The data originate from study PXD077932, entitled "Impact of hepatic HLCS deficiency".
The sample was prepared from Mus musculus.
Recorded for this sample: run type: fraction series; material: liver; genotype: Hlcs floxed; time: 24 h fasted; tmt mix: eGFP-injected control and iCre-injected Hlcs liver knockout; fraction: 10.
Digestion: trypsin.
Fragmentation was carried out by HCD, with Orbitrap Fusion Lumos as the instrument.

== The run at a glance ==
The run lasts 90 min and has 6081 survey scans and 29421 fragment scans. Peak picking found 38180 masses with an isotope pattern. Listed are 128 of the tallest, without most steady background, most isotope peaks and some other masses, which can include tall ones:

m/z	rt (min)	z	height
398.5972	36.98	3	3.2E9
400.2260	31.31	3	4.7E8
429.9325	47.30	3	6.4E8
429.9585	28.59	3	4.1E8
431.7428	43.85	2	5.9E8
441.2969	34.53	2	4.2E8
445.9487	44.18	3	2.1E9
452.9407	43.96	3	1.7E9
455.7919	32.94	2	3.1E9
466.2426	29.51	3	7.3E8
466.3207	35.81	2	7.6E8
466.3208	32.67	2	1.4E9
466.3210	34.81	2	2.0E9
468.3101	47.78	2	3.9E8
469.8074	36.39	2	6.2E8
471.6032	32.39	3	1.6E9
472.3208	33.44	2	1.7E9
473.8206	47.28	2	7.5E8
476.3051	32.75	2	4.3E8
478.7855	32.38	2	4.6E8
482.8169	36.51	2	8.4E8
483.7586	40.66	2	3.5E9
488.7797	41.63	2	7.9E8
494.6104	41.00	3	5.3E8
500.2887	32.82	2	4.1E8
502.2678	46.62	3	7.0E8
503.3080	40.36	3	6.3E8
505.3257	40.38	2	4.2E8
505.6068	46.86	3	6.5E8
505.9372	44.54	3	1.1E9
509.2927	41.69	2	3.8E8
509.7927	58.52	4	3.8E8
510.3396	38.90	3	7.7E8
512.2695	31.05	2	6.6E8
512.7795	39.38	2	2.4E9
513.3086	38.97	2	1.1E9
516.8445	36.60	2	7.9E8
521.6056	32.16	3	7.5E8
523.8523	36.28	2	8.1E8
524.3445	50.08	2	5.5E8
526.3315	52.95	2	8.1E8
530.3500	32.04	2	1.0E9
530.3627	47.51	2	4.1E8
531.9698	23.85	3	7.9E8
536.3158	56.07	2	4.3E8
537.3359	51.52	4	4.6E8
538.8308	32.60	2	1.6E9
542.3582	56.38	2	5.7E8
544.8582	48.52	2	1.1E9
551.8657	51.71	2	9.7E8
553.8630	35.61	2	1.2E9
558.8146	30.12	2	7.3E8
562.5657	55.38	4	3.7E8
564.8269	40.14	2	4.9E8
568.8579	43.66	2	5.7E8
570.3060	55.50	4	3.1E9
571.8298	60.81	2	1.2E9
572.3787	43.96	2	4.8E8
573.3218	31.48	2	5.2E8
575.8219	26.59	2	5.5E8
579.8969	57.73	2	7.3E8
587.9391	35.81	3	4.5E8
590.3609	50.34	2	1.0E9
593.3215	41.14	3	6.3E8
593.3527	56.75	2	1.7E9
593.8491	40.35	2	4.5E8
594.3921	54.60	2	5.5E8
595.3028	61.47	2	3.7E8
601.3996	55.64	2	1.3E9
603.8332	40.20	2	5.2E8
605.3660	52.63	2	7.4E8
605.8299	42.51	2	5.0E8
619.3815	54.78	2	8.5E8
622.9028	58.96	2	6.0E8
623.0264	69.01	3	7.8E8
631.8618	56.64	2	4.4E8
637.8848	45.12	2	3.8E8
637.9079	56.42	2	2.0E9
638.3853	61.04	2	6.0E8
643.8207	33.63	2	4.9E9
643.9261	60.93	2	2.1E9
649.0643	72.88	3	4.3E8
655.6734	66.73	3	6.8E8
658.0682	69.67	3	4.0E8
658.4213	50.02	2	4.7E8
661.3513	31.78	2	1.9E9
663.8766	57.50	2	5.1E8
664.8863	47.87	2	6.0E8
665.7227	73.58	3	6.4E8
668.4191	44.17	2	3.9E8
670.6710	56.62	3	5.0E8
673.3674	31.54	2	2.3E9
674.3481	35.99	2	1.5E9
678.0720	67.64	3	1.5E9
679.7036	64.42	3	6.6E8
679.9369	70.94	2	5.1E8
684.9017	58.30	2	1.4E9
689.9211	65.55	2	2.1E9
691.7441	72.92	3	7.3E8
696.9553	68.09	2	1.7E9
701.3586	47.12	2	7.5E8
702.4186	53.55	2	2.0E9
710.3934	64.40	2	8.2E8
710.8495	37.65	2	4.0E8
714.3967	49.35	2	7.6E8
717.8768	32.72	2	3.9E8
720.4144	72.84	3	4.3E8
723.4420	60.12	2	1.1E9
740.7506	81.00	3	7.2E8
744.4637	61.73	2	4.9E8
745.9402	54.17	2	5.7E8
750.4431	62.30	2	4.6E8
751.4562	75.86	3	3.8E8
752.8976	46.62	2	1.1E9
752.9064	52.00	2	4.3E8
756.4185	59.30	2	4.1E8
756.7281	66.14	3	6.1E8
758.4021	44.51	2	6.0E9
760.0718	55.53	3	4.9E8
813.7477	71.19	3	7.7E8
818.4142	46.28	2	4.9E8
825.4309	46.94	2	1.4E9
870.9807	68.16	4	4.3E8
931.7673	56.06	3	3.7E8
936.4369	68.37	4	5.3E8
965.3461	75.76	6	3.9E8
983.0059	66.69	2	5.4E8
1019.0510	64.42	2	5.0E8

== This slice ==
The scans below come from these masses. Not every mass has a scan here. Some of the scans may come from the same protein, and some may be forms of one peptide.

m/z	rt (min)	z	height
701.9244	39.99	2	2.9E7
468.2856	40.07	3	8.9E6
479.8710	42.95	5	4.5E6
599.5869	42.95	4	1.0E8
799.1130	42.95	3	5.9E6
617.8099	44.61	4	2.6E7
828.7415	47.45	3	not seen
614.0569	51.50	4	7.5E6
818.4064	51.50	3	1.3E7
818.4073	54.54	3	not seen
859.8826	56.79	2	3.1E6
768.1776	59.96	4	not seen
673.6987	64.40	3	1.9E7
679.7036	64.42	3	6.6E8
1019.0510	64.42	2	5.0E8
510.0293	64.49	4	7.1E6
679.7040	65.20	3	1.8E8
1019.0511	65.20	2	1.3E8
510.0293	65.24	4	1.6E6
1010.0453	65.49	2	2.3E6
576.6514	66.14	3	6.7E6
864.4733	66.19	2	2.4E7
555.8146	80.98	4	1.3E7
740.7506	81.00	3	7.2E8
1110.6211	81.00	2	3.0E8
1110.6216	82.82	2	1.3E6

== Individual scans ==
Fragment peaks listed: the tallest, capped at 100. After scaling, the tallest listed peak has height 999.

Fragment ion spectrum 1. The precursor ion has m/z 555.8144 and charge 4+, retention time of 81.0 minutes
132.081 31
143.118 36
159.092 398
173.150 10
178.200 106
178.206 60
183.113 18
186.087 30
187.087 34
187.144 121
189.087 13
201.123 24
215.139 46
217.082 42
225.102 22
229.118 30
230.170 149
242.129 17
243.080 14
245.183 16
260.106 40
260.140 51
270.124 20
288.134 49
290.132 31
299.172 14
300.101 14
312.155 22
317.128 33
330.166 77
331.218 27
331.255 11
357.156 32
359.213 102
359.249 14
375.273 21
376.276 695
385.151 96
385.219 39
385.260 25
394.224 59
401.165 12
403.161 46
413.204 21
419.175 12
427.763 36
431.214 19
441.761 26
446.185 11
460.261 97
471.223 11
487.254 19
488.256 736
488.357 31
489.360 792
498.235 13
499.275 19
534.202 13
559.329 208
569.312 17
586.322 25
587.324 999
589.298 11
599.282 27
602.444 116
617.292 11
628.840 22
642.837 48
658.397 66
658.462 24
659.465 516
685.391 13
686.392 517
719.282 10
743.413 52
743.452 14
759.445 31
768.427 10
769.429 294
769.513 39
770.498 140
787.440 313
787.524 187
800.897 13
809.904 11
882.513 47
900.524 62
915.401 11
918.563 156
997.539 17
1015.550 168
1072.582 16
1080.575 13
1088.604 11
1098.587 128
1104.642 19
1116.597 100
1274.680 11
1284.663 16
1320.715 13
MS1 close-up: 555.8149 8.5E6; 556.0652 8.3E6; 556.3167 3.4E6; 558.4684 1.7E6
Fragment assignments:
* 376.276 = y(1)
* 489.360 = y(2)
* 245.183 = y(2)^2
* 602.444 = y(3)
* 659.465 = y(4)
* 787.524 = y(5)
* 918.563 = y(6)
* 1104.642 = y(7)
* 1320.715 = y(9)
* 359.213 = b(1)
* 488.256 = b(2)
* 587.324 = b(3)
* 686.392 = b(4)
* 787.440 = b(5)
* 900.524 = b(6)
* 1015.550 = b(7)
* 1116.597 = b(8)
* 359.249 = y(1)-17
* 770.498 = y(5)-17
* 569.312 = b(3)-18
* 769.429 = b(5)-18
* 882.513 = b(6)-18
* 997.539 = b(7)-18
* 1098.587 = b(8)-18
* 1284.663 = b(9)-18
* 331.218 = a(1)
* 460.261 = a(2)
* 559.329 = a(3)
* 658.397 = a(4)
* 759.445 = a(5)
* 1088.604 = a(8)
* 183.113 = int(VT-18)
* 186.087 = int(QG)
* 187.144 = int(TI-28)
* 189.087 = int(DT-28)
* 201.123 = int(VT)
* 215.139 = int(TI)
* 217.082 = int(DT)
* 229.118 = int(EV)
* 260.106 = int(MQ)
* 260.140 = int(TW-28)
* 270.124 = int(TW-18)
* 288.134 = int(TW)
* 299.172 = int(QGL)
* 312.155 = int(TID-18)
* 317.128 = int(MQG)
* 330.166 = int(TID)
* 385.151 = int(DTW-18)
* 401.165 = int(TWM-18)
* 403.161 = int(DTW)
* 419.175 = int(TWM)
* 431.214 = int(TIDT)
* 446.185 = int(WMQ)
* 534.202 = int(DTWM)
* 159.092 = imm W
* 230.170 = intact tag
Call: [+229.1629]-EEVVTIDTWMQGLLK[+229.1629], 0.99

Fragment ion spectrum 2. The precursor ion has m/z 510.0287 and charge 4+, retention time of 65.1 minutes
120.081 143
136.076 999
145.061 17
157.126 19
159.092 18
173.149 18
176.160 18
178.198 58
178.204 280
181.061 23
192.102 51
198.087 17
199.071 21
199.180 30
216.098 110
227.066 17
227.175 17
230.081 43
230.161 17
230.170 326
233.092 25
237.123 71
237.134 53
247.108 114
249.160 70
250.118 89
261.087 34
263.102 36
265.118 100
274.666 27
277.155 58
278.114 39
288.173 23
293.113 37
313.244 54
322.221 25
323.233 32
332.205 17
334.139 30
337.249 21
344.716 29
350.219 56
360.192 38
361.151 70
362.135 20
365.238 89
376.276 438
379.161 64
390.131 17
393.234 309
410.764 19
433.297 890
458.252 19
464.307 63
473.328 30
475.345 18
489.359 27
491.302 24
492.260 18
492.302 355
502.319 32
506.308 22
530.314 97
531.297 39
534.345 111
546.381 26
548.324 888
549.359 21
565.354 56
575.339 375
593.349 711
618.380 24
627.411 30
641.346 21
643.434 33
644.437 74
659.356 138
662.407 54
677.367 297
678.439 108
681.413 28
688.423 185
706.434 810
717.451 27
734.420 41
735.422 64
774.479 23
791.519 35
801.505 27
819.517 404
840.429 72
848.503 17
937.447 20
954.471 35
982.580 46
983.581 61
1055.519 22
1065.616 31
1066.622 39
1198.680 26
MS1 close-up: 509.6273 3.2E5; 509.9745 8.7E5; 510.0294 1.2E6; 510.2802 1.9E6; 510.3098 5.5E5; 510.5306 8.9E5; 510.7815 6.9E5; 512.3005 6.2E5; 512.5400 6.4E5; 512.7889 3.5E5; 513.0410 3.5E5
Fragment assignments:
* 376.276 = y(1)
* 433.297 = y(2)
* 548.324 = y(3)
* 274.666 = y(3)^2
* 677.367 = y(4)
* 840.429 = y(5)
* 954.471 = y(6)
* 1055.519 = y(7)
* 393.234 = b(1)
* 492.302 = b(2)
* 593.349 = b(3)
* 706.434 = b(4)
* 819.517 = b(5)
* 982.580 = b(6)
* 530.314 = y(3)-18
* 531.297 = y(3)-17
* 659.356 = y(4)-18
* 937.447 = y(6)-17
* 575.339 = b(3)-18
* 688.423 = b(4)-18
* 801.505 = b(5)-18
* 1065.616 = b(7)-18
* 365.238 = a(1)
* 464.307 = a(2)
* 565.354 = a(3)
* 678.439 = a(4)
* 791.519 = a(5)
* 198.087 = int(TN-18)
* 199.180 = int(LI-28)
* 216.098 = int(TN)
* 227.175 = int(LI)
* 237.123 = int(YT-28)
* 247.108 = int(YT-18)
* 249.160 = int(IY-28)
* 250.118 = int(NY-28)
* 265.118 = int(YT)
* 277.155 = int(IY)
* 278.114 = int(NY)
* 293.113 = int(YE)
* 361.151 = int(YTN-18)
* 379.161 = int(YTN)
* 136.076 = imm Y
* 230.170 = intact tag
* 1066.622 = b(7)-18 M+1
Call: [+229.1629]-YVTLIYTNYEN[+0.9840]GK[+229.1629], 0.99

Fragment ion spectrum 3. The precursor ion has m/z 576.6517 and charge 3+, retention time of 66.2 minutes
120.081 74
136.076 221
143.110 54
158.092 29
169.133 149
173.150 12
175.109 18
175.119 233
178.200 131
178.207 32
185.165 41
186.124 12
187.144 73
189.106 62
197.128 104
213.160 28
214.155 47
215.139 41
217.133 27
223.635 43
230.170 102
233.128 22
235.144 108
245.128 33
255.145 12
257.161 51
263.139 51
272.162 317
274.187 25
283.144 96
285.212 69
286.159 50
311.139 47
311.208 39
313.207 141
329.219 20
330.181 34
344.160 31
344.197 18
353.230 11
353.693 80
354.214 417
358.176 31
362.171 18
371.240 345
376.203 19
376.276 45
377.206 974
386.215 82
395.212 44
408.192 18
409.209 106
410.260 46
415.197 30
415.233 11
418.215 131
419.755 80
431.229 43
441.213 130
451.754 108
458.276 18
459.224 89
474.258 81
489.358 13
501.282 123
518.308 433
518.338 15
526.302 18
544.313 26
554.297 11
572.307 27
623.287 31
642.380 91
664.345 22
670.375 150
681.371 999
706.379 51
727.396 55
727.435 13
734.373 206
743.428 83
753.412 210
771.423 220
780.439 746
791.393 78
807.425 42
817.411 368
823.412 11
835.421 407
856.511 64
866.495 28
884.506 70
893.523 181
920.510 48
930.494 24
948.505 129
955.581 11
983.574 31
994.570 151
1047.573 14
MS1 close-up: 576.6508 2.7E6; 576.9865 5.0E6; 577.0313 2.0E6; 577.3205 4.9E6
Fragment assignments:
* 175.119 = y(1)
* 274.187 = y(2)
* 371.240 = y(3)
* 186.124 = y(3)^2
* 518.308 = y(4)
* 681.371 = y(5)
* 780.439 = y(6)
* 893.523 = y(7)
* 994.570 = y(8)
* 377.206 = b(1)
* 474.258 = b(2)
* 734.373 = b(4)
* 835.421 = b(5)
* 948.505 = b(6)
* 1047.573 = b(7)
* 158.092 = y(1)-17
* 257.161 = y(2)-17
* 353.230 = y(3)-18
* 354.214 = y(3)-17
* 501.282 = y(4)-17
* 664.345 = y(5)-17
* 410.260 = b(2)-64
* 670.375 = b(4)-64
* 771.423 = b(5)-64
* 817.411 = b(5)-18
* 884.506 = b(6)-64
* 930.494 = b(6)-18
* 983.574 = b(7)-64
* 706.379 = a(4)
* 807.425 = a(5)
* 920.510 = a(6)
* 169.133 = int(PV-28)
* 185.165 = int(IV-28)
* 187.144 = int(TI-28)
* 197.128 = int(PV)
* 213.160 = int(IV)
* 215.139 = int(TI)
* 217.133 = int(FP-28)
* 235.144 = int(VY-28)
* 245.128 = int(FP)
* 263.139 = int(VY)
* 283.144 = int(YF-28)
* 311.139 = int(YF)
* 344.160 = int(PYT-18)
* 344.197 = int(FPV)
* 358.176 = int(PPY)
* 362.171 = int(PYT)
* 408.192 = int(YFP)
* 459.224 = int(PPYT)
* 572.307 = int(PPYTI)
* 120.081 = imm F
* 136.076 = imm Y
* 230.170 = intact tag
Call: [+229.1629]-M[+15.9949]PPYTIVYFPVR, 0.99

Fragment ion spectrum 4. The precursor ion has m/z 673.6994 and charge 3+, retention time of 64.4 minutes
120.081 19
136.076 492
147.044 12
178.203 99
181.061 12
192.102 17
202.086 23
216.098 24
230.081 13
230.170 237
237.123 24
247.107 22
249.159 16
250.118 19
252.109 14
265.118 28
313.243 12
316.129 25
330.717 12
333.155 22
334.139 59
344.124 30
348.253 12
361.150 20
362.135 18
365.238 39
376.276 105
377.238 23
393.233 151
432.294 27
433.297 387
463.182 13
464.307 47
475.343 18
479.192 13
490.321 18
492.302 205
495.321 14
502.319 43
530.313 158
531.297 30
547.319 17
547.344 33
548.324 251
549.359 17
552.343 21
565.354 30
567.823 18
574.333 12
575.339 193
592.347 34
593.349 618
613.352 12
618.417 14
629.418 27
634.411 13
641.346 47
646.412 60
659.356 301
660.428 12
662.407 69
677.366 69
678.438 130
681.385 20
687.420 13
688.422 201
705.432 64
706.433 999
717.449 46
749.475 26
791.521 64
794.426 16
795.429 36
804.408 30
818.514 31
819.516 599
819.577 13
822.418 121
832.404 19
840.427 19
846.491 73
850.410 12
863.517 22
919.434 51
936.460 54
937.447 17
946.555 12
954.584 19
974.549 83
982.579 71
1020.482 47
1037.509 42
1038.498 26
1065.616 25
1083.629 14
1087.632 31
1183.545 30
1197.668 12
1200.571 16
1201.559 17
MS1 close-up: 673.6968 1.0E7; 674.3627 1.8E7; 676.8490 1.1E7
Compared with scan 2, this peptide measures about 18.01 Da lighter. Recurring here: scan 2's b(1), b(2), b(3), b(4), b(5), b(6), y(1) and y(2). Moved by the same mass: scan 2's y(3) to 530.313, y(4) to 659.356, y(5) to 822.418, y(6) to 936.460, y(7) to 1037.509.
Fragment assignments:
* 376.276 = y(1)
* 433.297 = y(2)
* 530.313 = y(3)
* 659.356 = y(4)
* 822.418 = y(5)
* 936.460 = y(6)
* 1037.509 = y(7)
* 1200.571 = y(8)
* 393.233 = b(1)
* 492.302 = b(2)
* 593.349 = b(3)
* 706.433 = b(4)
* 819.516 = b(5)
* 982.579 = b(6)
* 1083.629 = b(7)
* 1197.668 = b(8)
* 641.346 = y(4)-18
* 804.408 = y(5)-18
* 919.434 = y(6)-17
* 1020.482 = y(7)-17
* 1183.545 = y(8)-17
* 575.339 = b(3)-18
* 688.422 = b(4)-18
* 1065.616 = b(7)-18
* 365.238 = a(1)
* 464.307 = a(2)
* 565.354 = a(3)
* 678.438 = a(4)
* 791.521 = a(5)
* 954.584 = a(6)
* 216.098 = int(TN)
* 237.123 = int(YT-28)
* 247.107 = int(YT-18)
* 265.118 = int(YT)
* 136.076 = imm Y
* 230.170 = intact tag
Call: [+229.1629]-YVTLIYTNYEN[-17.0265]GK[+229.1629], 0.75

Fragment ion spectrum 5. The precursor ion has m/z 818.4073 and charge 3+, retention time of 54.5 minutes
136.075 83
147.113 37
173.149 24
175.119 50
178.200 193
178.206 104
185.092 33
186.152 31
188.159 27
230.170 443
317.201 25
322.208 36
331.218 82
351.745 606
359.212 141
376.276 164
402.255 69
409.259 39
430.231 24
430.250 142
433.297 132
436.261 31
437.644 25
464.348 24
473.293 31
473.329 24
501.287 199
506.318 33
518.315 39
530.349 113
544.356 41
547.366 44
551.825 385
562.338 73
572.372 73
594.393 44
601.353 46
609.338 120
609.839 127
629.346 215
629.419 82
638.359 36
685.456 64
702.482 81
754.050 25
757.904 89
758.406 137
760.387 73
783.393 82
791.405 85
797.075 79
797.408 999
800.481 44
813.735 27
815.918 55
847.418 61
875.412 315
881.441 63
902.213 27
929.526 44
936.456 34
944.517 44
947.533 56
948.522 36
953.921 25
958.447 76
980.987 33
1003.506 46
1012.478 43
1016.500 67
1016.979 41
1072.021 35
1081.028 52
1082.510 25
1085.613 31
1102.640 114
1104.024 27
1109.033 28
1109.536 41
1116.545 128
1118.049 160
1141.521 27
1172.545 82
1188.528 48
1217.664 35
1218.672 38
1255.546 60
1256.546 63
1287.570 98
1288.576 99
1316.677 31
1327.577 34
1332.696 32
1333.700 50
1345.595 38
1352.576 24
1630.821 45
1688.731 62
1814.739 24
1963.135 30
Fragment assignments:
* 376.276 = y(1)
* 433.297 = y(2)
* 702.482 = y(4)
* 351.745 = y(4)^2
* 409.259 = y(5)^2
* 1102.640 = y(8)
* 551.825 = y(8)^2
* 1217.664 = y(9)
* 609.338 = y(9)^2
* 1332.696 = y(10)
* 847.418 = y(13)^2
* 1012.478 = y(16)^2
* 359.212 = b(1)
* 430.250 = b(2)
* 501.287 = b(3)
* 629.346 = b(4)
* 760.387 = b(5)
* 875.412 = b(6)
* 572.372 = y(3)-17
* 685.456 = y(4)-17
* 800.481 = y(5)-17
* 929.526 = y(6)-17
* 1085.613 = y(8)-17
* 958.447 = b(7)-64
* 1172.545 = b(9)-64
* 1287.570 = b(10)-64
* 331.218 = a(1)
* 402.255 = a(2)
* 473.293 = a(3)
* 601.353 = a(4)
* 797.075 = prec-64^3
* 230.170 = intact tag
* 609.839 = y(9)^2 M+1
* 1218.672 = y(9) M+1
* 1288.576 = b(10)-64 M+1
* 1333.700 = y(10) M+1
Call: [+229.1629]-EAAQMDM[+15.9949]VN[+0.9840]DGVEDLRGK[+229.1629], 0.99

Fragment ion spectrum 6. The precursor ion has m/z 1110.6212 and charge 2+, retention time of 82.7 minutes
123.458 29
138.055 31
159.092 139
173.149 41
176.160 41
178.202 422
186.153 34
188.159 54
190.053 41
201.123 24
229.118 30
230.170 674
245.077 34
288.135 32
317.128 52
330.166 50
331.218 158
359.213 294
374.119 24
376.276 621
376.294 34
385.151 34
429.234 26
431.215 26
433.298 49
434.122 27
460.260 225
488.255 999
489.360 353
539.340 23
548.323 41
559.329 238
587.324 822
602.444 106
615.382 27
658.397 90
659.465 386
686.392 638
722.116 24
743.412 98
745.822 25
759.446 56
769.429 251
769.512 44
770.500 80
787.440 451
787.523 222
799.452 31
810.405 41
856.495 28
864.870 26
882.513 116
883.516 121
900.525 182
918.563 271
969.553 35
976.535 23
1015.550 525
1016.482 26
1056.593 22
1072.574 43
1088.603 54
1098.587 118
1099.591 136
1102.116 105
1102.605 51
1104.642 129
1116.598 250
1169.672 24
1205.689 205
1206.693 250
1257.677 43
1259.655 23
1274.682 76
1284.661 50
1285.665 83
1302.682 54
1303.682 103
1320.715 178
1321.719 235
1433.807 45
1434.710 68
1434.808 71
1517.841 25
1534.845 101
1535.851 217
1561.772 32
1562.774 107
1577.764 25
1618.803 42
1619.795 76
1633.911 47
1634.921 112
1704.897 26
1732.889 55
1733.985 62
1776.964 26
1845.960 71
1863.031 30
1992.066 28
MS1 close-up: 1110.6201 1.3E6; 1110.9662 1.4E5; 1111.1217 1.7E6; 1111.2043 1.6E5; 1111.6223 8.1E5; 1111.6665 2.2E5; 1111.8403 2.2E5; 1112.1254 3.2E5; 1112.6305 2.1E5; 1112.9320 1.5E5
The same neutral mass as scan 1, in a different charge state, but 2 min later. Recurring here: that scan's y(1), y(2), y(3), y(4), y(5), y(6), y(7) and y(9).
Fragment assignments:
* 376.276 = y(1)
* 489.360 = y(2)
* 602.444 = y(3)
* 659.465 = y(4)
* 787.523 = y(5)
* 918.563 = y(6)
* 1104.642 = y(7)
* 1205.689 = y(8)
* 1320.715 = y(9)
* 1433.807 = y(10)
* 1534.845 = y(11)
* 1633.911 = y(12)
* 359.213 = b(1)
* 488.255 = b(2)
* 587.324 = b(3)
* 686.392 = b(4)
* 787.440 = b(5)
* 900.525 = b(6)
* 1015.550 = b(7)
* 1116.598 = b(8)
* 1302.682 = b(9)
* 1561.772 = b(11)
* 1618.803 = b(12)
* 770.500 = y(5)-17
* 1303.682 = y(9)-17
* 769.429 = b(5)-18
* 882.513 = b(6)-18
* 1098.587 = b(8)-18
* 1284.661 = b(9)-18
* 331.218 = a(1)
* 460.260 = a(2)
* 559.329 = a(3)
* 658.397 = a(4)
* 759.446 = a(5)
* 1088.603 = a(8)
* 1274.682 = a(9)
* 1102.116 = prec-17^2
* 201.123 = int(VT)
* 229.118 = int(EV)
* 288.135 = int(TW)
* 317.128 = int(MQG)
* 330.166 = int(TID)
* 429.234 = int(EVVT)
* 431.215 = int(TIDT)
* 159.092 = imm W
* 230.170 = intact tag
* 883.516 = b(6)-18 M+1
* 1099.591 = b(8)-18 M+1
* 1206.693 = y(8) M+1
* 1321.719 = y(9) M+1
* 1434.808 = y(10) M+1
* 1619.795 = b(12) M+1
Call: [+229.1629]-EEVVTIDTWMQGLLK[+229.1629], 0.99

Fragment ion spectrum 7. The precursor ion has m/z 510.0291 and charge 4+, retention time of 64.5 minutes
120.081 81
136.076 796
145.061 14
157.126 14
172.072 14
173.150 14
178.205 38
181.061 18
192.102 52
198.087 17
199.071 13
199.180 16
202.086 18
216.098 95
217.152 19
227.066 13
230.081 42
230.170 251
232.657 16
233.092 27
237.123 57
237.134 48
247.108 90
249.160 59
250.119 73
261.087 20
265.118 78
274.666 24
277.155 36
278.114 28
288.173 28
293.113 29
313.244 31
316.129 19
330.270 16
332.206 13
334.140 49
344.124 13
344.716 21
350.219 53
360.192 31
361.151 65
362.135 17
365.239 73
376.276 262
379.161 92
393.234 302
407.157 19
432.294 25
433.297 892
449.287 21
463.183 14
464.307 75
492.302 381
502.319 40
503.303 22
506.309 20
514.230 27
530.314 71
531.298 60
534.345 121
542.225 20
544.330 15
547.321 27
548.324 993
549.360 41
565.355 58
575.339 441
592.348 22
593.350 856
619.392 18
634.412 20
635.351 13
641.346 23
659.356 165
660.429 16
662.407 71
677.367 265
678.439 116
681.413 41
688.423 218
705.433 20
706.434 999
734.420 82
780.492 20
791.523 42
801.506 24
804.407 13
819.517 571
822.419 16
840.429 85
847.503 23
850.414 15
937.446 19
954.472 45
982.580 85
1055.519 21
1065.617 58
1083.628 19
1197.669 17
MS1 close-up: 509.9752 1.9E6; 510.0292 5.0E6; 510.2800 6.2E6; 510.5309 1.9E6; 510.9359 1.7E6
Same precursor as scan 2. Recurring here: that scan's y(1), y(2), y(3), y(3)^2, y(4), y(5), y(6) and y(7).
Fragment assignments:
* 376.276 = y(1)
* 433.297 = y(2)
* 217.152 = y(2)^2
* 548.324 = y(3)
* 274.666 = y(3)^2
* 677.367 = y(4)
* 840.429 = y(5)
* 954.472 = y(6)
* 1055.519 = y(7)
* 393.234 = b(1)
* 492.302 = b(2)
* 593.350 = b(3)
* 706.434 = b(4)
* 819.517 = b(5)
* 982.580 = b(6)
* 1083.628 = b(7)
* 1197.669 = b(8)
* 530.314 = y(3)-18
* 531.298 = y(3)-17
* 659.356 = y(4)-18
* 822.419 = y(5)-18
* 937.446 = y(6)-17
* 575.339 = b(3)-18
* 688.423 = b(4)-18
* 801.506 = b(5)-18
* 1065.617 = b(7)-18
* 365.239 = a(1)
* 464.307 = a(2)
* 565.355 = a(3)
* 678.439 = a(4)
* 791.523 = a(5)
* 198.087 = int(TN-18)
* 216.098 = int(TN)
* 237.123 = int(YT-28)
* 247.108 = int(YT-18)
* 249.160 = int(IY-28)
* 250.119 = int(NY-28)
* 265.118 = int(YT)
* 277.155 = int(IY)
* 278.114 = int(NY)
* 293.113 = int(YE)
* 361.151 = int(YTN-18)
* 379.161 = int(YTN)
* 407.157 = int(NYE)
* 542.225 = int(YTNY)
* 136.076 = imm Y
* 230.170 = intact tag
Call: [+229.1629]-YVTLIYTNYEN[+0.9840]GK[+229.1629], 0.99

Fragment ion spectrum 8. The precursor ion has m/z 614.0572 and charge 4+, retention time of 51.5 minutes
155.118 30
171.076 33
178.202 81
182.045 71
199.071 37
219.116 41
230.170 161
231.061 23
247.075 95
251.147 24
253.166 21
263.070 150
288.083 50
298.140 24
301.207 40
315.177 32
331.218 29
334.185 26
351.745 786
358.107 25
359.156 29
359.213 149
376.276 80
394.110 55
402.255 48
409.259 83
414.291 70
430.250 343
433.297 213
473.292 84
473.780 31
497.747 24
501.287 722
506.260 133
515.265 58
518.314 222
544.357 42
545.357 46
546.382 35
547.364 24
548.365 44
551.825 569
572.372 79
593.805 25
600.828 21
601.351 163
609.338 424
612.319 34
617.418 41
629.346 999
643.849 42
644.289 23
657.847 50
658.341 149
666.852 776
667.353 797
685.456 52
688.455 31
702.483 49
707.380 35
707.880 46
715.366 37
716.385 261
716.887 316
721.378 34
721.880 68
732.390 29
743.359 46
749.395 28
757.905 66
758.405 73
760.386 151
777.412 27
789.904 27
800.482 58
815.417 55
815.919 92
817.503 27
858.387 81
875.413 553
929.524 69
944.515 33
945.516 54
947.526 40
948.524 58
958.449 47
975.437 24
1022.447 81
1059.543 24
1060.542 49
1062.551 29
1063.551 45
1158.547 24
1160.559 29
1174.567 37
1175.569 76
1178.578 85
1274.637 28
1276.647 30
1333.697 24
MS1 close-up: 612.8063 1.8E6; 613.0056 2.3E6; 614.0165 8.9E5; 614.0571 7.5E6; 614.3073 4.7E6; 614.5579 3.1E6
Same neutral mass as scan 5, in a different charge state, but 3 min earlier. Recurring here: scan 5's b(6), y(1), y(2), y(4), y(4)^2, y(5)^2, y(8)^2 and y(9)^2.
Fragment assignments:
* 376.276 = y(1)
* 433.297 = y(2)
* 702.483 = y(4)
* 351.745 = y(4)^2
* 817.503 = y(5)
* 409.259 = y(5)^2
* 473.780 = y(6)^2
* 551.825 = y(8)^2
* 609.338 = y(9)^2
* 666.852 = y(10)^2
* 716.385 = y(11)^2
* 789.904 = y(12)^2
* 359.213 = b(1)
* 430.250 = b(2)
* 501.287 = b(3)
* 629.346 = b(4)
* 760.386 = b(5)
* 875.413 = b(6)
* 1022.447 = b(7)
* 572.372 = y(3)-17
* 685.456 = y(4)-17
* 800.482 = y(5)-17
* 929.524 = y(6)-17
* 600.828 = y(9)-17^2
* 657.847 = y(10)-18^2
* 658.341 = y(10)-17^2
* 707.380 = y(11)-18^2
* 707.880 = y(11)-17^2
* 757.905 = y(12)-64^2
* 612.319 = b(4)-17
* 743.359 = b(5)-17
* 858.387 = b(6)-17
* 958.449 = b(7)-64
* 331.218 = a(1)
* 402.255 = a(2)
* 473.292 = a(3)
* 601.351 = a(4)
* 732.390 = a(5)
* 231.061 = int(N[+0.9840]D)
* 247.075 = int(MD)
* 263.070 = int(DM[+15.9949])
* 288.083 = int(N[+0.9840]DG)
* 394.110 = int(MDM[+15.9949])
* 230.170 = intact tag
* 667.353 = y(10)^2 M+1
* 716.887 = y(11)^2 M+1
* 758.405 = y(12)-64^2 M+1
Call: [+229.1629]-EAAQMDM[+15.9949]VN[+0.9840]DGVEDLRGK[+229.1629], 0.99

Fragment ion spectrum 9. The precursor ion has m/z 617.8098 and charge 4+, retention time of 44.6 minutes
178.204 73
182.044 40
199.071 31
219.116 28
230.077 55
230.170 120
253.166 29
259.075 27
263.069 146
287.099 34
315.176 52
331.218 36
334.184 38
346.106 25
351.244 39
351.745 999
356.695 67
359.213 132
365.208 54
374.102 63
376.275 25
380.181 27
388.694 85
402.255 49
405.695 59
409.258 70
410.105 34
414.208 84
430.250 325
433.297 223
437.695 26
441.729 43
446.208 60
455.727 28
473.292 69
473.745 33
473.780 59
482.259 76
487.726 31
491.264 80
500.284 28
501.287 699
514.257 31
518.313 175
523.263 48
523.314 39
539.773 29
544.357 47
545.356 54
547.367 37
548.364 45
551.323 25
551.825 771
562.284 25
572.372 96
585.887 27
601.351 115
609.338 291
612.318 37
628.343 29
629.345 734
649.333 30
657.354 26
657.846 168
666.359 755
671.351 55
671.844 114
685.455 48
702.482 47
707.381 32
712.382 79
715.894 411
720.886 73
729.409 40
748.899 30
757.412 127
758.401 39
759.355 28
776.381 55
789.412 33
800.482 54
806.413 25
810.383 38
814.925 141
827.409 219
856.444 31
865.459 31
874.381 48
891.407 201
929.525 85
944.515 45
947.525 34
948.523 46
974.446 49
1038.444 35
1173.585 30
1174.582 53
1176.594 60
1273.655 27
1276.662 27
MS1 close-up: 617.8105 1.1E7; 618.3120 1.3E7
Compared with scan 5, this peptide measures about 15.01 Da heavier. Shared peaks include scan 5's b(4), y(1), y(2), y(4), y(4)^2, y(5)^2, y(8)^2 and y(9)^2.
Fragment assignments:
* 376.275 = y(1)
* 433.297 = y(2)
* 702.482 = y(4)
* 351.745 = y(4)^2
* 409.258 = y(5)^2
* 473.780 = y(6)^2
* 523.314 = y(7)^2
* 551.825 = y(8)^2
* 609.338 = y(9)^2
* 666.359 = y(10)^2
* 715.894 = y(11)^2
* 789.412 = y(12)^2
* 359.213 = b(1)
* 430.250 = b(2)
* 501.287 = b(3)
* 629.345 = b(4)
* 776.381 = b(5)
* 891.407 = b(6)
* 1038.444 = b(7)
* 572.372 = y(3)-17
* 685.455 = y(4)-17
* 800.482 = y(5)-17
* 929.525 = y(6)-17
* 657.354 = y(10)-18^2
* 657.846 = y(10)-17^2
* 707.381 = y(11)-17^2
* 757.412 = y(12)-64^2
* 612.318 = b(4)-17
* 712.382 = b(5)-64
* 759.355 = b(5)-17
* 827.409 = b(6)-64
* 874.381 = b(6)-17
* 974.446 = b(7)-64
* 331.218 = a(1)
* 402.255 = a(2)
* 473.292 = a(3)
* 601.351 = a(4)
* 230.077 = int(ND)
* 263.069 = int(M[+15.9949]D)
* 287.099 = int(NDG)
* 410.105 = int(M[+15.9949]DM[+15.9949])
* 230.170 = intact tag
Call: [+229.1629]-EAAQM[+15.9949]DM[+15.9949]VNDGVEDLRGK[+229.1629], 0.99

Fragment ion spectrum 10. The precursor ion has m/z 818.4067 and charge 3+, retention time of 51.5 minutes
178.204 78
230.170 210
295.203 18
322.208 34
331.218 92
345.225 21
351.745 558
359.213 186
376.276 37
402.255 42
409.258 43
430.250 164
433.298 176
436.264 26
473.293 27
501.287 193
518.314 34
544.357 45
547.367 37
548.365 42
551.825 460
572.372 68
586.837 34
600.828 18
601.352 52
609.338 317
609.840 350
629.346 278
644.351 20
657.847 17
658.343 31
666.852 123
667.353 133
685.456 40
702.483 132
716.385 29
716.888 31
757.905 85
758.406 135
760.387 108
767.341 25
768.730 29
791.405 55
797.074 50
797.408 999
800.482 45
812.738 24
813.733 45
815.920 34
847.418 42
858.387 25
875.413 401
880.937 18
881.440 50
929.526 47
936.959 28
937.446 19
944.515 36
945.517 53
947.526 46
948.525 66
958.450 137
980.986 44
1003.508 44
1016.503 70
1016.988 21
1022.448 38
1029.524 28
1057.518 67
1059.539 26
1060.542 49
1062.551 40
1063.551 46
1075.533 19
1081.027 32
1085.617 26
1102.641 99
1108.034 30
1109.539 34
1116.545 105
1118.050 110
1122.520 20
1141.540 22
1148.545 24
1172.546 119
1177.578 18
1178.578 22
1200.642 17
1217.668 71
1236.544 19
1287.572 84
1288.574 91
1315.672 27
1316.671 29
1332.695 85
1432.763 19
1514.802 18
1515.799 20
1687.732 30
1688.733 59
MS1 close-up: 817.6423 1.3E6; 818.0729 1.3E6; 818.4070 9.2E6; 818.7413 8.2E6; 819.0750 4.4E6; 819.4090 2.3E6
Same neutral mass as scan 8, at another charge and at about the same time. Shared peaks include scan 8's y(2), y(4), y(4)^2, y(5)^2, y(8)^2, y(9)^2, y(10)^2 and y(11)^2.
Fragment assignments:
* 376.276 = y(1)
* 433.298 = y(2)
* 295.203 = y(3)^2
* 702.483 = y(4)
* 351.745 = y(4)^2
* 409.258 = y(5)^2
* 1102.641 = y(8)
* 551.825 = y(8)^2
* 1217.668 = y(9)
* 609.338 = y(9)^2
* 1332.695 = y(10)
* 666.852 = y(10)^2
* 716.385 = y(11)^2
* 847.418 = y(13)^2
* 359.213 = b(1)
* 430.250 = b(2)
* 501.287 = b(3)
* 629.346 = b(4)
* 760.387 = b(5)
* 875.413 = b(6)
* 1022.448 = b(7)
* 1236.544 = b(9)
* 572.372 = y(3)-17
* 685.456 = y(4)-17
* 800.482 = y(5)-17
* 929.526 = y(6)-17
* 1085.617 = y(8)-17
* 1200.642 = y(9)-17
* 600.828 = y(9)-17^2
* 1315.672 = y(10)-17
* 657.847 = y(10)-18^2
* 658.343 = y(10)-17^2
* 1514.802 = y(12)-64
* 858.387 = b(6)-17
* 958.450 = b(7)-64
* 1057.518 = b(8)-64
* 1172.546 = b(9)-64
* 1287.572 = b(10)-64
* 1687.732 = b(14)-64
* 331.218 = a(1)
* 402.255 = a(2)
* 473.293 = a(3)
* 601.352 = a(4)
* 797.074 = prec-64^3
* 812.738 = prec-17^3
* 230.170 = intact tag
* 609.840 = y(9)^2 M+1
* 667.353 = y(10)^2 M+1
* 716.888 = y(11)^2 M+1
* 1288.574 = b(10)-64 M+1
* 1316.671 = y(10)-17 M+1
* 1515.799 = y(12)-64 M+1
* 1688.733 = b(14)-64 M+1
Call: [+229.1629]-EAAQMDM[+15.9949]VN[+0.9840]DGVEDLRGK[+229.1629], 0.99

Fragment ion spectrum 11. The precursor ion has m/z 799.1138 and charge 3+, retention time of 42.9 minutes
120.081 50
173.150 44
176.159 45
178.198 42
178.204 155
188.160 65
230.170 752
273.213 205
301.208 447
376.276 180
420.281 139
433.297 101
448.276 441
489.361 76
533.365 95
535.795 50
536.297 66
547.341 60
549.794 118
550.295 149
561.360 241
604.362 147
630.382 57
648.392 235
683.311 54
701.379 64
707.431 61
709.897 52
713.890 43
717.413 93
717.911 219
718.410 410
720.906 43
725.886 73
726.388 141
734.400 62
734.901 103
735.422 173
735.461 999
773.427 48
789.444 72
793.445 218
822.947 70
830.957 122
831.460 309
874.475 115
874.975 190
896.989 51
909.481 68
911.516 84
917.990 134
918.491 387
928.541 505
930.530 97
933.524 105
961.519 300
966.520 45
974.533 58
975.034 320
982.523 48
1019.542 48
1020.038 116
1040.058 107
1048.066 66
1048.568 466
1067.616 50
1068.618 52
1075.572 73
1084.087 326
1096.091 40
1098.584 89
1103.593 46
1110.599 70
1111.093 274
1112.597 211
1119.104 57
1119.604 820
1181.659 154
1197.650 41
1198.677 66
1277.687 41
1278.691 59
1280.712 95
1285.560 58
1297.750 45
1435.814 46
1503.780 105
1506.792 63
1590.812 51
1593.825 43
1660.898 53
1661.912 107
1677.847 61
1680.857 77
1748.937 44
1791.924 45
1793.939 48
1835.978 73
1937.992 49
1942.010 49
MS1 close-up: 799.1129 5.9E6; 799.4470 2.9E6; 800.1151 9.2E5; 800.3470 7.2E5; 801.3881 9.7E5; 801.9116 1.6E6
Fragment assignments:
* 376.276 = y(1)
* 433.297 = y(2)
* 547.341 = y(3)
* 604.362 = y(4)
* 718.410 = y(5)
* 928.541 = y(7)
* 1198.677 = y(9)
* 1297.750 = y(10)
* 717.911 = y(11)^2
* 1660.898 = y(13)
* 830.957 = y(13)^2
* 874.475 = y(14)^2
* 917.990 = y(15)^2
* 974.533 = y(16)^2
* 1048.066 = y(17)^2
* 301.208 = b(1)
* 448.276 = b(2)
* 561.360 = b(3)
* 648.392 = b(4)
* 735.422 = b(5)
* 961.519 = b(7)
* 1098.584 = b(8)
* 549.794 = b(8)^2
* 1197.650 = b(9)
* 734.400 = b(11)^2
* 701.379 = y(5)-17
* 911.516 = y(7)-17
* 1067.616 = y(8)-17
* 1181.659 = y(9)-17
* 773.427 = y(12)-18^2
* 909.481 = y(15)-17^2
* 630.382 = b(4)-18
* 717.413 = b(5)-18
* 725.886 = b(11)-17^2
* 273.213 = a(1)
* 420.281 = a(2)
* 533.365 = a(3)
* 707.431 = a(5)
* 933.524 = a(7)
* 793.445 = prec-17^3
* 120.081 = imm F
* 230.170 = intact tag
* 550.295 = b(8)^2 M+1
* 734.901 = b(11)^2 M+1
* 874.975 = y(14)^2 M+1
* 1068.618 = y(8)-17 M+1
Call: [+229.1629]-AFLSSPEHVNRPINGNGK[+229.1629], 0.99

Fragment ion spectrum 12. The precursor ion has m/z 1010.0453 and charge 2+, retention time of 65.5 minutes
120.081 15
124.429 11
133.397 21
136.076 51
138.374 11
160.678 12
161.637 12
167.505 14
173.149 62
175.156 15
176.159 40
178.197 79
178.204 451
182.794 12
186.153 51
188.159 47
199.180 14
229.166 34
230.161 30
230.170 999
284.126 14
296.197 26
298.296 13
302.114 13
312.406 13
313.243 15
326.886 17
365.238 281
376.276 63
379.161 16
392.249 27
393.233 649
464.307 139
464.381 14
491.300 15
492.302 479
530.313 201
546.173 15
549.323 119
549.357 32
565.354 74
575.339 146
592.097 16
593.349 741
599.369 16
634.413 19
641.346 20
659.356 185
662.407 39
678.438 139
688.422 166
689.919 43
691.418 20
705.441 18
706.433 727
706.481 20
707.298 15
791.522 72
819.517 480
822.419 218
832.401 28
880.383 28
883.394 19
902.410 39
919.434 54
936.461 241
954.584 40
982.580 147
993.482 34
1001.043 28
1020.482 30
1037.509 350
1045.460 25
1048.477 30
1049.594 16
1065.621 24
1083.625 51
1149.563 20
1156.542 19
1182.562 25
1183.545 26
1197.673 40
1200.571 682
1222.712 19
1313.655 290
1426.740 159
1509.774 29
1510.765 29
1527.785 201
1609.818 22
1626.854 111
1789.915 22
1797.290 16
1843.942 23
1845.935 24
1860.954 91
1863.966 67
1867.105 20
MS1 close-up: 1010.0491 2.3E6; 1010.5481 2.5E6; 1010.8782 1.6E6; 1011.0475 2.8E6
Relative to scan 2, the neutral mass is about 18.01 Da lighter. Shared peaks include scan 2's b(1), b(2), b(3), b(4), b(5), b(6) and y(1). Shifted by that mass: scan 2's y(3) to 530.313, y(4) to 659.356, y(5) to 822.419, y(6) to 936.461, y(7) to 1037.509.
Fragment assignments:
* 376.276 = y(1)
* 530.313 = y(3)
* 659.356 = y(4)
* 822.419 = y(5)
* 936.461 = y(6)
* 1037.509 = y(7)
* 1200.571 = y(8)
* 1313.655 = y(9)
* 1426.740 = y(10)
* 1527.785 = y(11)
* 1626.854 = y(12)
* 393.233 = b(1)
* 492.302 = b(2)
* 593.349 = b(3)
* 706.433 = b(4)
* 819.517 = b(5)
* 982.580 = b(6)
* 1083.625 = b(7)
* 1197.673 = b(8)
* 641.346 = y(4)-18
* 919.434 = y(6)-17
* 1020.482 = y(7)-17
* 1182.562 = y(8)-18
* 1183.545 = y(8)-17
* 1509.774 = y(11)-18
* 1510.765 = y(11)-17
* 1609.818 = y(12)-17
* 575.339 = b(3)-18
* 688.422 = b(4)-18
* 1065.621 = b(7)-18
* 365.238 = a(1)
* 464.307 = a(2)
* 565.354 = a(3)
* 678.438 = a(4)
* 791.522 = a(5)
* 954.584 = a(6)
* 1001.043 = prec-18^2
* 379.161 = int(YTN)
* 136.076 = imm Y
* 230.170 = intact tag
Call: [+229.1629]-YVTLIYTNYEN[-17.0265]GK[+229.1629], 0.75

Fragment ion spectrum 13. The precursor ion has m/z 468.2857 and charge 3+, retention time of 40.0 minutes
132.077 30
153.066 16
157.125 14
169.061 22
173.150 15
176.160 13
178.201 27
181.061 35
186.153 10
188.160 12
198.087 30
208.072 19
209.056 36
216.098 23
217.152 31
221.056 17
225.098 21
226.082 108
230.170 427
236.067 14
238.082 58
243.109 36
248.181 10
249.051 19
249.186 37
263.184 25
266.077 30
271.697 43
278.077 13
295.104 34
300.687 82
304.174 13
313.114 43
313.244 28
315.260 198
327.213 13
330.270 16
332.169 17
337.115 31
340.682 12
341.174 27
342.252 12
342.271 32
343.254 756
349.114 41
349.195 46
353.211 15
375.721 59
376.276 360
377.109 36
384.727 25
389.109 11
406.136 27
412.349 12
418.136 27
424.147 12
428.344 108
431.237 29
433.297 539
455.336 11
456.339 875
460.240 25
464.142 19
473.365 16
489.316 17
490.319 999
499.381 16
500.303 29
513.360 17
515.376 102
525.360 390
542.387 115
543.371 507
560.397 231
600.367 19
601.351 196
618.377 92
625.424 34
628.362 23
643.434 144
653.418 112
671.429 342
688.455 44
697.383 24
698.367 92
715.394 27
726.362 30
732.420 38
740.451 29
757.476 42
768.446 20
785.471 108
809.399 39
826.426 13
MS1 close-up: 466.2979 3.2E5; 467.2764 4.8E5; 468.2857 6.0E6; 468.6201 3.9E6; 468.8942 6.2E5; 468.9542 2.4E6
Fragment assignments:
* 376.276 = y(1)
* 433.297 = y(2)
* 217.152 = y(2)^2
* 490.319 = y(3)
* 618.377 = y(4)
* 732.420 = y(5)
* 343.254 = b(1)
* 456.339 = b(2)
* 543.371 = b(3)
* 671.429 = b(4)
* 785.471 = b(5)
* 600.367 = y(4)-18
* 601.351 = y(4)-17
* 715.394 = y(5)-17
* 525.360 = b(3)-18
* 653.418 = b(4)-18
* 768.446 = b(5)-17
* 315.260 = a(1)
* 428.344 = a(2)
* 515.376 = a(3)
* 643.434 = a(4)
* 757.476 = a(5)
* 198.087 = int(SQ-18)
* 216.098 = int(SQ)
* 243.109 = int(QN)
* 230.170 = intact tag
Call: [+229.1629]-LLSQNQGGK[+229.1629], 0.99

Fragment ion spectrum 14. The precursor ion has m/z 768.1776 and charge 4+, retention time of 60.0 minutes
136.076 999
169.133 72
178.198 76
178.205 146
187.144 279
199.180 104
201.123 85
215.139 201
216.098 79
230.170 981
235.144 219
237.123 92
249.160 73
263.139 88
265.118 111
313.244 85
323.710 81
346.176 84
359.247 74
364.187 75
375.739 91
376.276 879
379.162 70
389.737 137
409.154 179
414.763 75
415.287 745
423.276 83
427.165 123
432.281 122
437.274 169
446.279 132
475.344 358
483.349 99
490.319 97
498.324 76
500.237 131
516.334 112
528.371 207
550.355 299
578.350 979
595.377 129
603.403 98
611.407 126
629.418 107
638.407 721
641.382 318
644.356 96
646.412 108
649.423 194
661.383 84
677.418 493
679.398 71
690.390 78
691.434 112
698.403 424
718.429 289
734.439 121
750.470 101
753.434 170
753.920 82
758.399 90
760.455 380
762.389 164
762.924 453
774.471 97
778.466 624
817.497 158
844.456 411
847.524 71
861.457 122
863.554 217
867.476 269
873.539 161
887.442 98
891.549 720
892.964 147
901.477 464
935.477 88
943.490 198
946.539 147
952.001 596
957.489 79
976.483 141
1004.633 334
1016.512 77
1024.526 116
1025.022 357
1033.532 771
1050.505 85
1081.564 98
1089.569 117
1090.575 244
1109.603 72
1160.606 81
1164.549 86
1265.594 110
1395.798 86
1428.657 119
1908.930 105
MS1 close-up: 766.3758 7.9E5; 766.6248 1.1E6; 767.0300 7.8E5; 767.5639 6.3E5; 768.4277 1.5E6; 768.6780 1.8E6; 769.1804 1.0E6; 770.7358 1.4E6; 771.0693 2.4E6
Fragment assignments:
* 376.276 = y(1)
* 475.344 = y(2)
* 638.407 = y(3)
* 753.434 = y(4)
* 867.476 = y(5)
* 641.382 = y(7)^2
* 1395.798 = y(8)
* 698.403 = y(8)^2
* 762.924 = y(9)^2
* 844.456 = y(10)^2
* 901.477 = y(11)^2
* 952.001 = y(12)^2
* 1033.532 = y(13)^2
* 415.287 = b(2)
* 578.350 = b(3)
* 677.418 = b(4)
* 778.466 = b(5)
* 389.737 = b(5)^2
* 891.549 = b(6)
* 446.279 = b(6)^2
* 1004.633 = b(7)
* 359.247 = y(1)-17
* 753.920 = y(9)-18^2
* 892.964 = y(11)-17^2
* 943.490 = y(12)-17^2
* 1024.526 = y(13)-18^2
* 1025.022 = y(13)-17^2
* 1081.564 = y(14)-17^2
* 760.455 = b(5)-18
* 873.539 = b(6)-18
* 437.274 = b(6)-18^2
* 550.355 = a(3)
* 649.423 = a(4)
* 750.470 = a(5)
* 863.554 = a(6)
* 187.144 = int(TL-28)
* 201.123 = int(VT)
* 215.139 = int(TL)
* 216.098 = int(TN)
* 235.144 = int(YV-28)
* 237.123 = int(YT-28)
* 263.139 = int(YV)
* 265.118 = int(YT)
* 346.176 = int(YVT-18)
* 364.187 = int(YVT)
* 379.162 = int(YTN)
* 644.356 = int(GK[+229.1629]ND)
* 136.076 = imm Y
* 230.170 = intact tag
Call: GK[+229.1629]YVTLIYTNYENGK[+229.1629]NDYVK[+229.1629], 0.99

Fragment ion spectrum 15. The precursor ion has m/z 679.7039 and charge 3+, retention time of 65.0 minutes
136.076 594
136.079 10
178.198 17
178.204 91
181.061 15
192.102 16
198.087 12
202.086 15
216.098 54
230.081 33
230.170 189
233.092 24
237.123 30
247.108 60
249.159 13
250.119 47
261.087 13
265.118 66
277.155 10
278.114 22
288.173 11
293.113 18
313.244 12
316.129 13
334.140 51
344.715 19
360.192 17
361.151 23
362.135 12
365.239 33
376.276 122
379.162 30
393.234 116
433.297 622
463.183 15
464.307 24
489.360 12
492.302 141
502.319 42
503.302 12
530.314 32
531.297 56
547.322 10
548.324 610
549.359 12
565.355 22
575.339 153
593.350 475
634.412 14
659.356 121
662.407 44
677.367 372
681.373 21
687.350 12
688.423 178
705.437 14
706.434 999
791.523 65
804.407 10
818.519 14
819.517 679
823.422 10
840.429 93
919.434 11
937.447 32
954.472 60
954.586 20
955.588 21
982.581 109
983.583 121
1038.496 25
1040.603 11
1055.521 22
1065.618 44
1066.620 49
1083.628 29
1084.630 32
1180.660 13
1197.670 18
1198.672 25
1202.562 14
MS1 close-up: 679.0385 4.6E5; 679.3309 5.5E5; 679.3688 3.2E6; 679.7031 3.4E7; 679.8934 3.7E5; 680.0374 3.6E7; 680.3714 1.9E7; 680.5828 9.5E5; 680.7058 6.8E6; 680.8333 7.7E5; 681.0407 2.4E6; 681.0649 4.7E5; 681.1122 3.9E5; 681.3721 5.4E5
The same neutral mass as scan 7, in a different charge state and at about the same time. Recurring here: that scan's b(8), y(1), y(2), y(3), y(4), y(5), y(6) and y(7).
Fragment assignments:
* 376.276 = y(1)
* 433.297 = y(2)
* 548.324 = y(3)
* 677.367 = y(4)
* 840.429 = y(5)
* 954.472 = y(6)
* 1055.521 = y(7)
* 393.234 = b(1)
* 492.302 = b(2)
* 593.350 = b(3)
* 706.434 = b(4)
* 819.517 = b(5)
* 982.581 = b(6)
* 1083.628 = b(7)
* 1197.670 = b(8)
* 530.314 = y(3)-18
* 531.297 = y(3)-17
* 659.356 = y(4)-18
* 937.447 = y(6)-17
* 1038.496 = y(7)-17
* 575.339 = b(3)-18
* 688.423 = b(4)-18
* 1065.618 = b(7)-18
* 365.239 = a(1)
* 464.307 = a(2)
* 565.355 = a(3)
* 791.523 = a(5)
* 954.586 = a(6)
* 198.087 = int(TN-18)
* 216.098 = int(TN)
* 237.123 = int(YT-28)
* 247.108 = int(YT-18)
* 249.159 = int(IY-28)
* 250.119 = int(NY-28)
* 265.118 = int(YT)
* 277.155 = int(IY)
* 278.114 = int(NY)
* 293.113 = int(YE)
* 361.151 = int(YTN-18)
* 379.162 = int(YTN)
* 136.076 = imm Y
* 230.170 = intact tag
* 955.588 = a(6) M+1
* 983.583 = b(6) M+1
* 1066.620 = b(7)-18 M+1
* 1084.630 = b(7) M+1
* 1198.672 = b(8) M+1
Call: [+229.1629]-YVTLIYTNYEN[+0.9840]GK[+229.1629], 0.99

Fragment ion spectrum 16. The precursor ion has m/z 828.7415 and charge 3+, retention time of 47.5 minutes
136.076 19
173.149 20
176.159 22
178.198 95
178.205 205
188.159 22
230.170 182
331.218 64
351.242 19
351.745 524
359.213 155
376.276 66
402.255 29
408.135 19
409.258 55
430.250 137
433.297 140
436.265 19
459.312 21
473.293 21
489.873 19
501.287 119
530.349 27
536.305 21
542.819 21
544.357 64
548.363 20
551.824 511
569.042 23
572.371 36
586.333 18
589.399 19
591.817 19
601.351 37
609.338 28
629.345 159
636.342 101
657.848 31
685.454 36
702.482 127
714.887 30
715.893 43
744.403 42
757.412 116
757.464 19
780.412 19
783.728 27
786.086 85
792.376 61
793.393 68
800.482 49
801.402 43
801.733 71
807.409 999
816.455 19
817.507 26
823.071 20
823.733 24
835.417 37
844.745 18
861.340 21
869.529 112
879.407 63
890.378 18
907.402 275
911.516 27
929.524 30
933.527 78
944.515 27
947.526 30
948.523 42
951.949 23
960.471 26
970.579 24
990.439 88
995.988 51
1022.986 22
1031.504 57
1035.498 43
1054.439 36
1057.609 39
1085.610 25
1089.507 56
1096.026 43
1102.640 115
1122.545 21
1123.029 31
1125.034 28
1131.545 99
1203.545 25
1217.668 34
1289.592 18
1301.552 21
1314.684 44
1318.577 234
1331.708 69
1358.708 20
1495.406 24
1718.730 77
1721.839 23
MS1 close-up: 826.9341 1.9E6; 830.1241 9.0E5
Relative to scan 9, this peptide measures about 15.99 Da heavier. Recurring here: scan 9's y(1), y(2), y(4), y(4)^2, y(5)^2, y(8)^2, y(9)^2 and y(11)^2. Shifted by that mass: that scan's b(5) to 792.376, b(6) to 907.402, b(7) to 1054.439.
Fragment assignments:
* 376.276 = y(1)
* 433.297 = y(2)
* 589.399 = y(3)
* 702.482 = y(4)
* 351.745 = y(4)^2
* 817.507 = y(5)
* 409.258 = y(5)^2
* 1102.640 = y(8)
* 551.824 = y(8)^2
* 1217.668 = y(9)
* 609.338 = y(9)^2
* 1331.708 = y(10)
* 715.893 = y(11)^2
* 359.213 = b(1)
* 430.250 = b(2)
* 501.287 = b(3)
* 629.345 = b(4)
* 792.376 = b(5)
* 907.402 = b(6)
* 1054.439 = b(7)
* 572.371 = y(3)-17
* 685.454 = y(4)-17
* 800.482 = y(5)-17
* 929.524 = y(6)-17
* 1085.610 = y(8)-17
* 542.819 = y(8)-18^2
* 1314.684 = y(10)-17
* 657.848 = y(10)-17^2
* 780.412 = y(12)-18^2
* 890.378 = b(6)-17
* 990.439 = b(7)-64
* 1089.507 = b(8)-64
* 1203.545 = b(9)-64
* 1318.577 = b(10)-64
* 1718.730 = b(14)-64
* 331.218 = a(1)
* 402.255 = a(2)
* 473.293 = a(3)
* 601.351 = a(4)
* 879.407 = a(6)
* 807.409 = prec-64^3
* 823.071 = prec-17^3
* 230.170 = intact tag
Call: [+229.1629]-EAAQM[+31.9898]DM[+15.9949]VNDGVEDLRGK[+229.1629], 0.90

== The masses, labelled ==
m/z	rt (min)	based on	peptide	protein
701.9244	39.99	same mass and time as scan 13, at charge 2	[+229.1629]-LLSQNQGGK[+229.1629]	Gstp1 (or a close relative)
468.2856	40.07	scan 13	[+229.1629]-LLSQNQGGK[+229.1629]	Gstp1 (or a close relative)
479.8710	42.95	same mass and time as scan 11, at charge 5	[+229.1629]-AFLSSPEHVNRPINGNGK[+229.1629]	Gstp1 (or a close relative)
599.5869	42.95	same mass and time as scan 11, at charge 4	[+229.1629]-AFLSSPEHVNRPINGNGK[+229.1629]	Gstp1 (or a close relative)
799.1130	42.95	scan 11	[+229.1629]-AFLSSPEHVNRPINGNGK[+229.1629]	Gstp1 (or a close relative)
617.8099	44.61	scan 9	[+229.1629]-EAAQM[+15.9949]DM[+15.9949]VNDGVEDLRGK[+229.1629]	Gstp1
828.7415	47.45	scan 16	[+229.1629]-EAAQM[+31.9898]DM[+15.9949]VNDGVEDLRGK[+229.1629]	Gstp1
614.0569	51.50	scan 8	[+229.1629]-EAAQMDM[+15.9949]VN[+0.9840]DGVEDLRGK[+229.1629]	Gstp1
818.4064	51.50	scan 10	[+229.1629]-EAAQMDM[+15.9949]VN[+0.9840]DGVEDLRGK[+229.1629]	Gstp1
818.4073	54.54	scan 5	[+229.1629]-EAAQMDM[+15.9949]VN[+0.9840]DGVEDLRGK[+229.1629]	Gstp1
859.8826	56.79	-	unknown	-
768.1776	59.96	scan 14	GK[+229.1629]YVTLIYTNYENGK[+229.1629]NDYVK[+229.1629]	Gstp1
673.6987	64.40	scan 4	[+229.1629]-YVTLIYTNYEN[-17.0265]GK[+229.1629] (uncertain)	Gstp1, if the peptide is right
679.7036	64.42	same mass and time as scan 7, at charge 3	[+229.1629]-YVTLIYTNYEN[+0.9840]GK[+229.1629]	Gstp1
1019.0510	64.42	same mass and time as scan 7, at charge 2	[+229.1629]-YVTLIYTNYEN[+0.9840]GK[+229.1629]	Gstp1
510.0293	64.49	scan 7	[+229.1629]-YVTLIYTNYEN[+0.9840]GK[+229.1629]	Gstp1
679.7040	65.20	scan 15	[+229.1629]-YVTLIYTNYEN[+0.9840]GK[+229.1629]	Gstp1
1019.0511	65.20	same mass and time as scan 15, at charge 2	[+229.1629]-YVTLIYTNYEN[+0.9840]GK[+229.1629]	Gstp1
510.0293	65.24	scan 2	[+229.1629]-YVTLIYTNYEN[+0.9840]GK[+229.1629]	Gstp1
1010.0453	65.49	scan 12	[+229.1629]-YVTLIYTNYEN[-17.0265]GK[+229.1629] (uncertain)	Gstp1, if the peptide is right
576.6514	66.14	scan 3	[+229.1629]-M[+15.9949]PPYTIVYFPVR	Gstp1
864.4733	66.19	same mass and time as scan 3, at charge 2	[+229.1629]-M[+15.9949]PPYTIVYFPVR	Gstp1
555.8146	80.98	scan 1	[+229.1629]-EEVVTIDTWMQGLLK[+229.1629]	Gstp1 (or a close relative)
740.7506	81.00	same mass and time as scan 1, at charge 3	[+229.1629]-EEVVTIDTWMQGLLK[+229.1629]	Gstp1 (or a close relative)
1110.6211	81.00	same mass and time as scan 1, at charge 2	[+229.1629]-EEVVTIDTWMQGLLK[+229.1629]	Gstp1 (or a close relative)
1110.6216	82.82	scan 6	[+229.1629]-EEVVTIDTWMQGLLK[+229.1629]	Gstp1 (or a close relative)

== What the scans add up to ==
- Scans 1, 2, 3, 5, 6, 7, 8, 9, 10, 11, 13, 14, 15 and 16: 7 peptides of Glutathione S-transferase P 1 (Gstp1, P19157). These scans cover residues 1-12, 31-45, 86-121, 133-141 and 192-209 of its 210 residues. 3 of the peptides could also come from a close relative. Scans 4 and 12 may belong here too.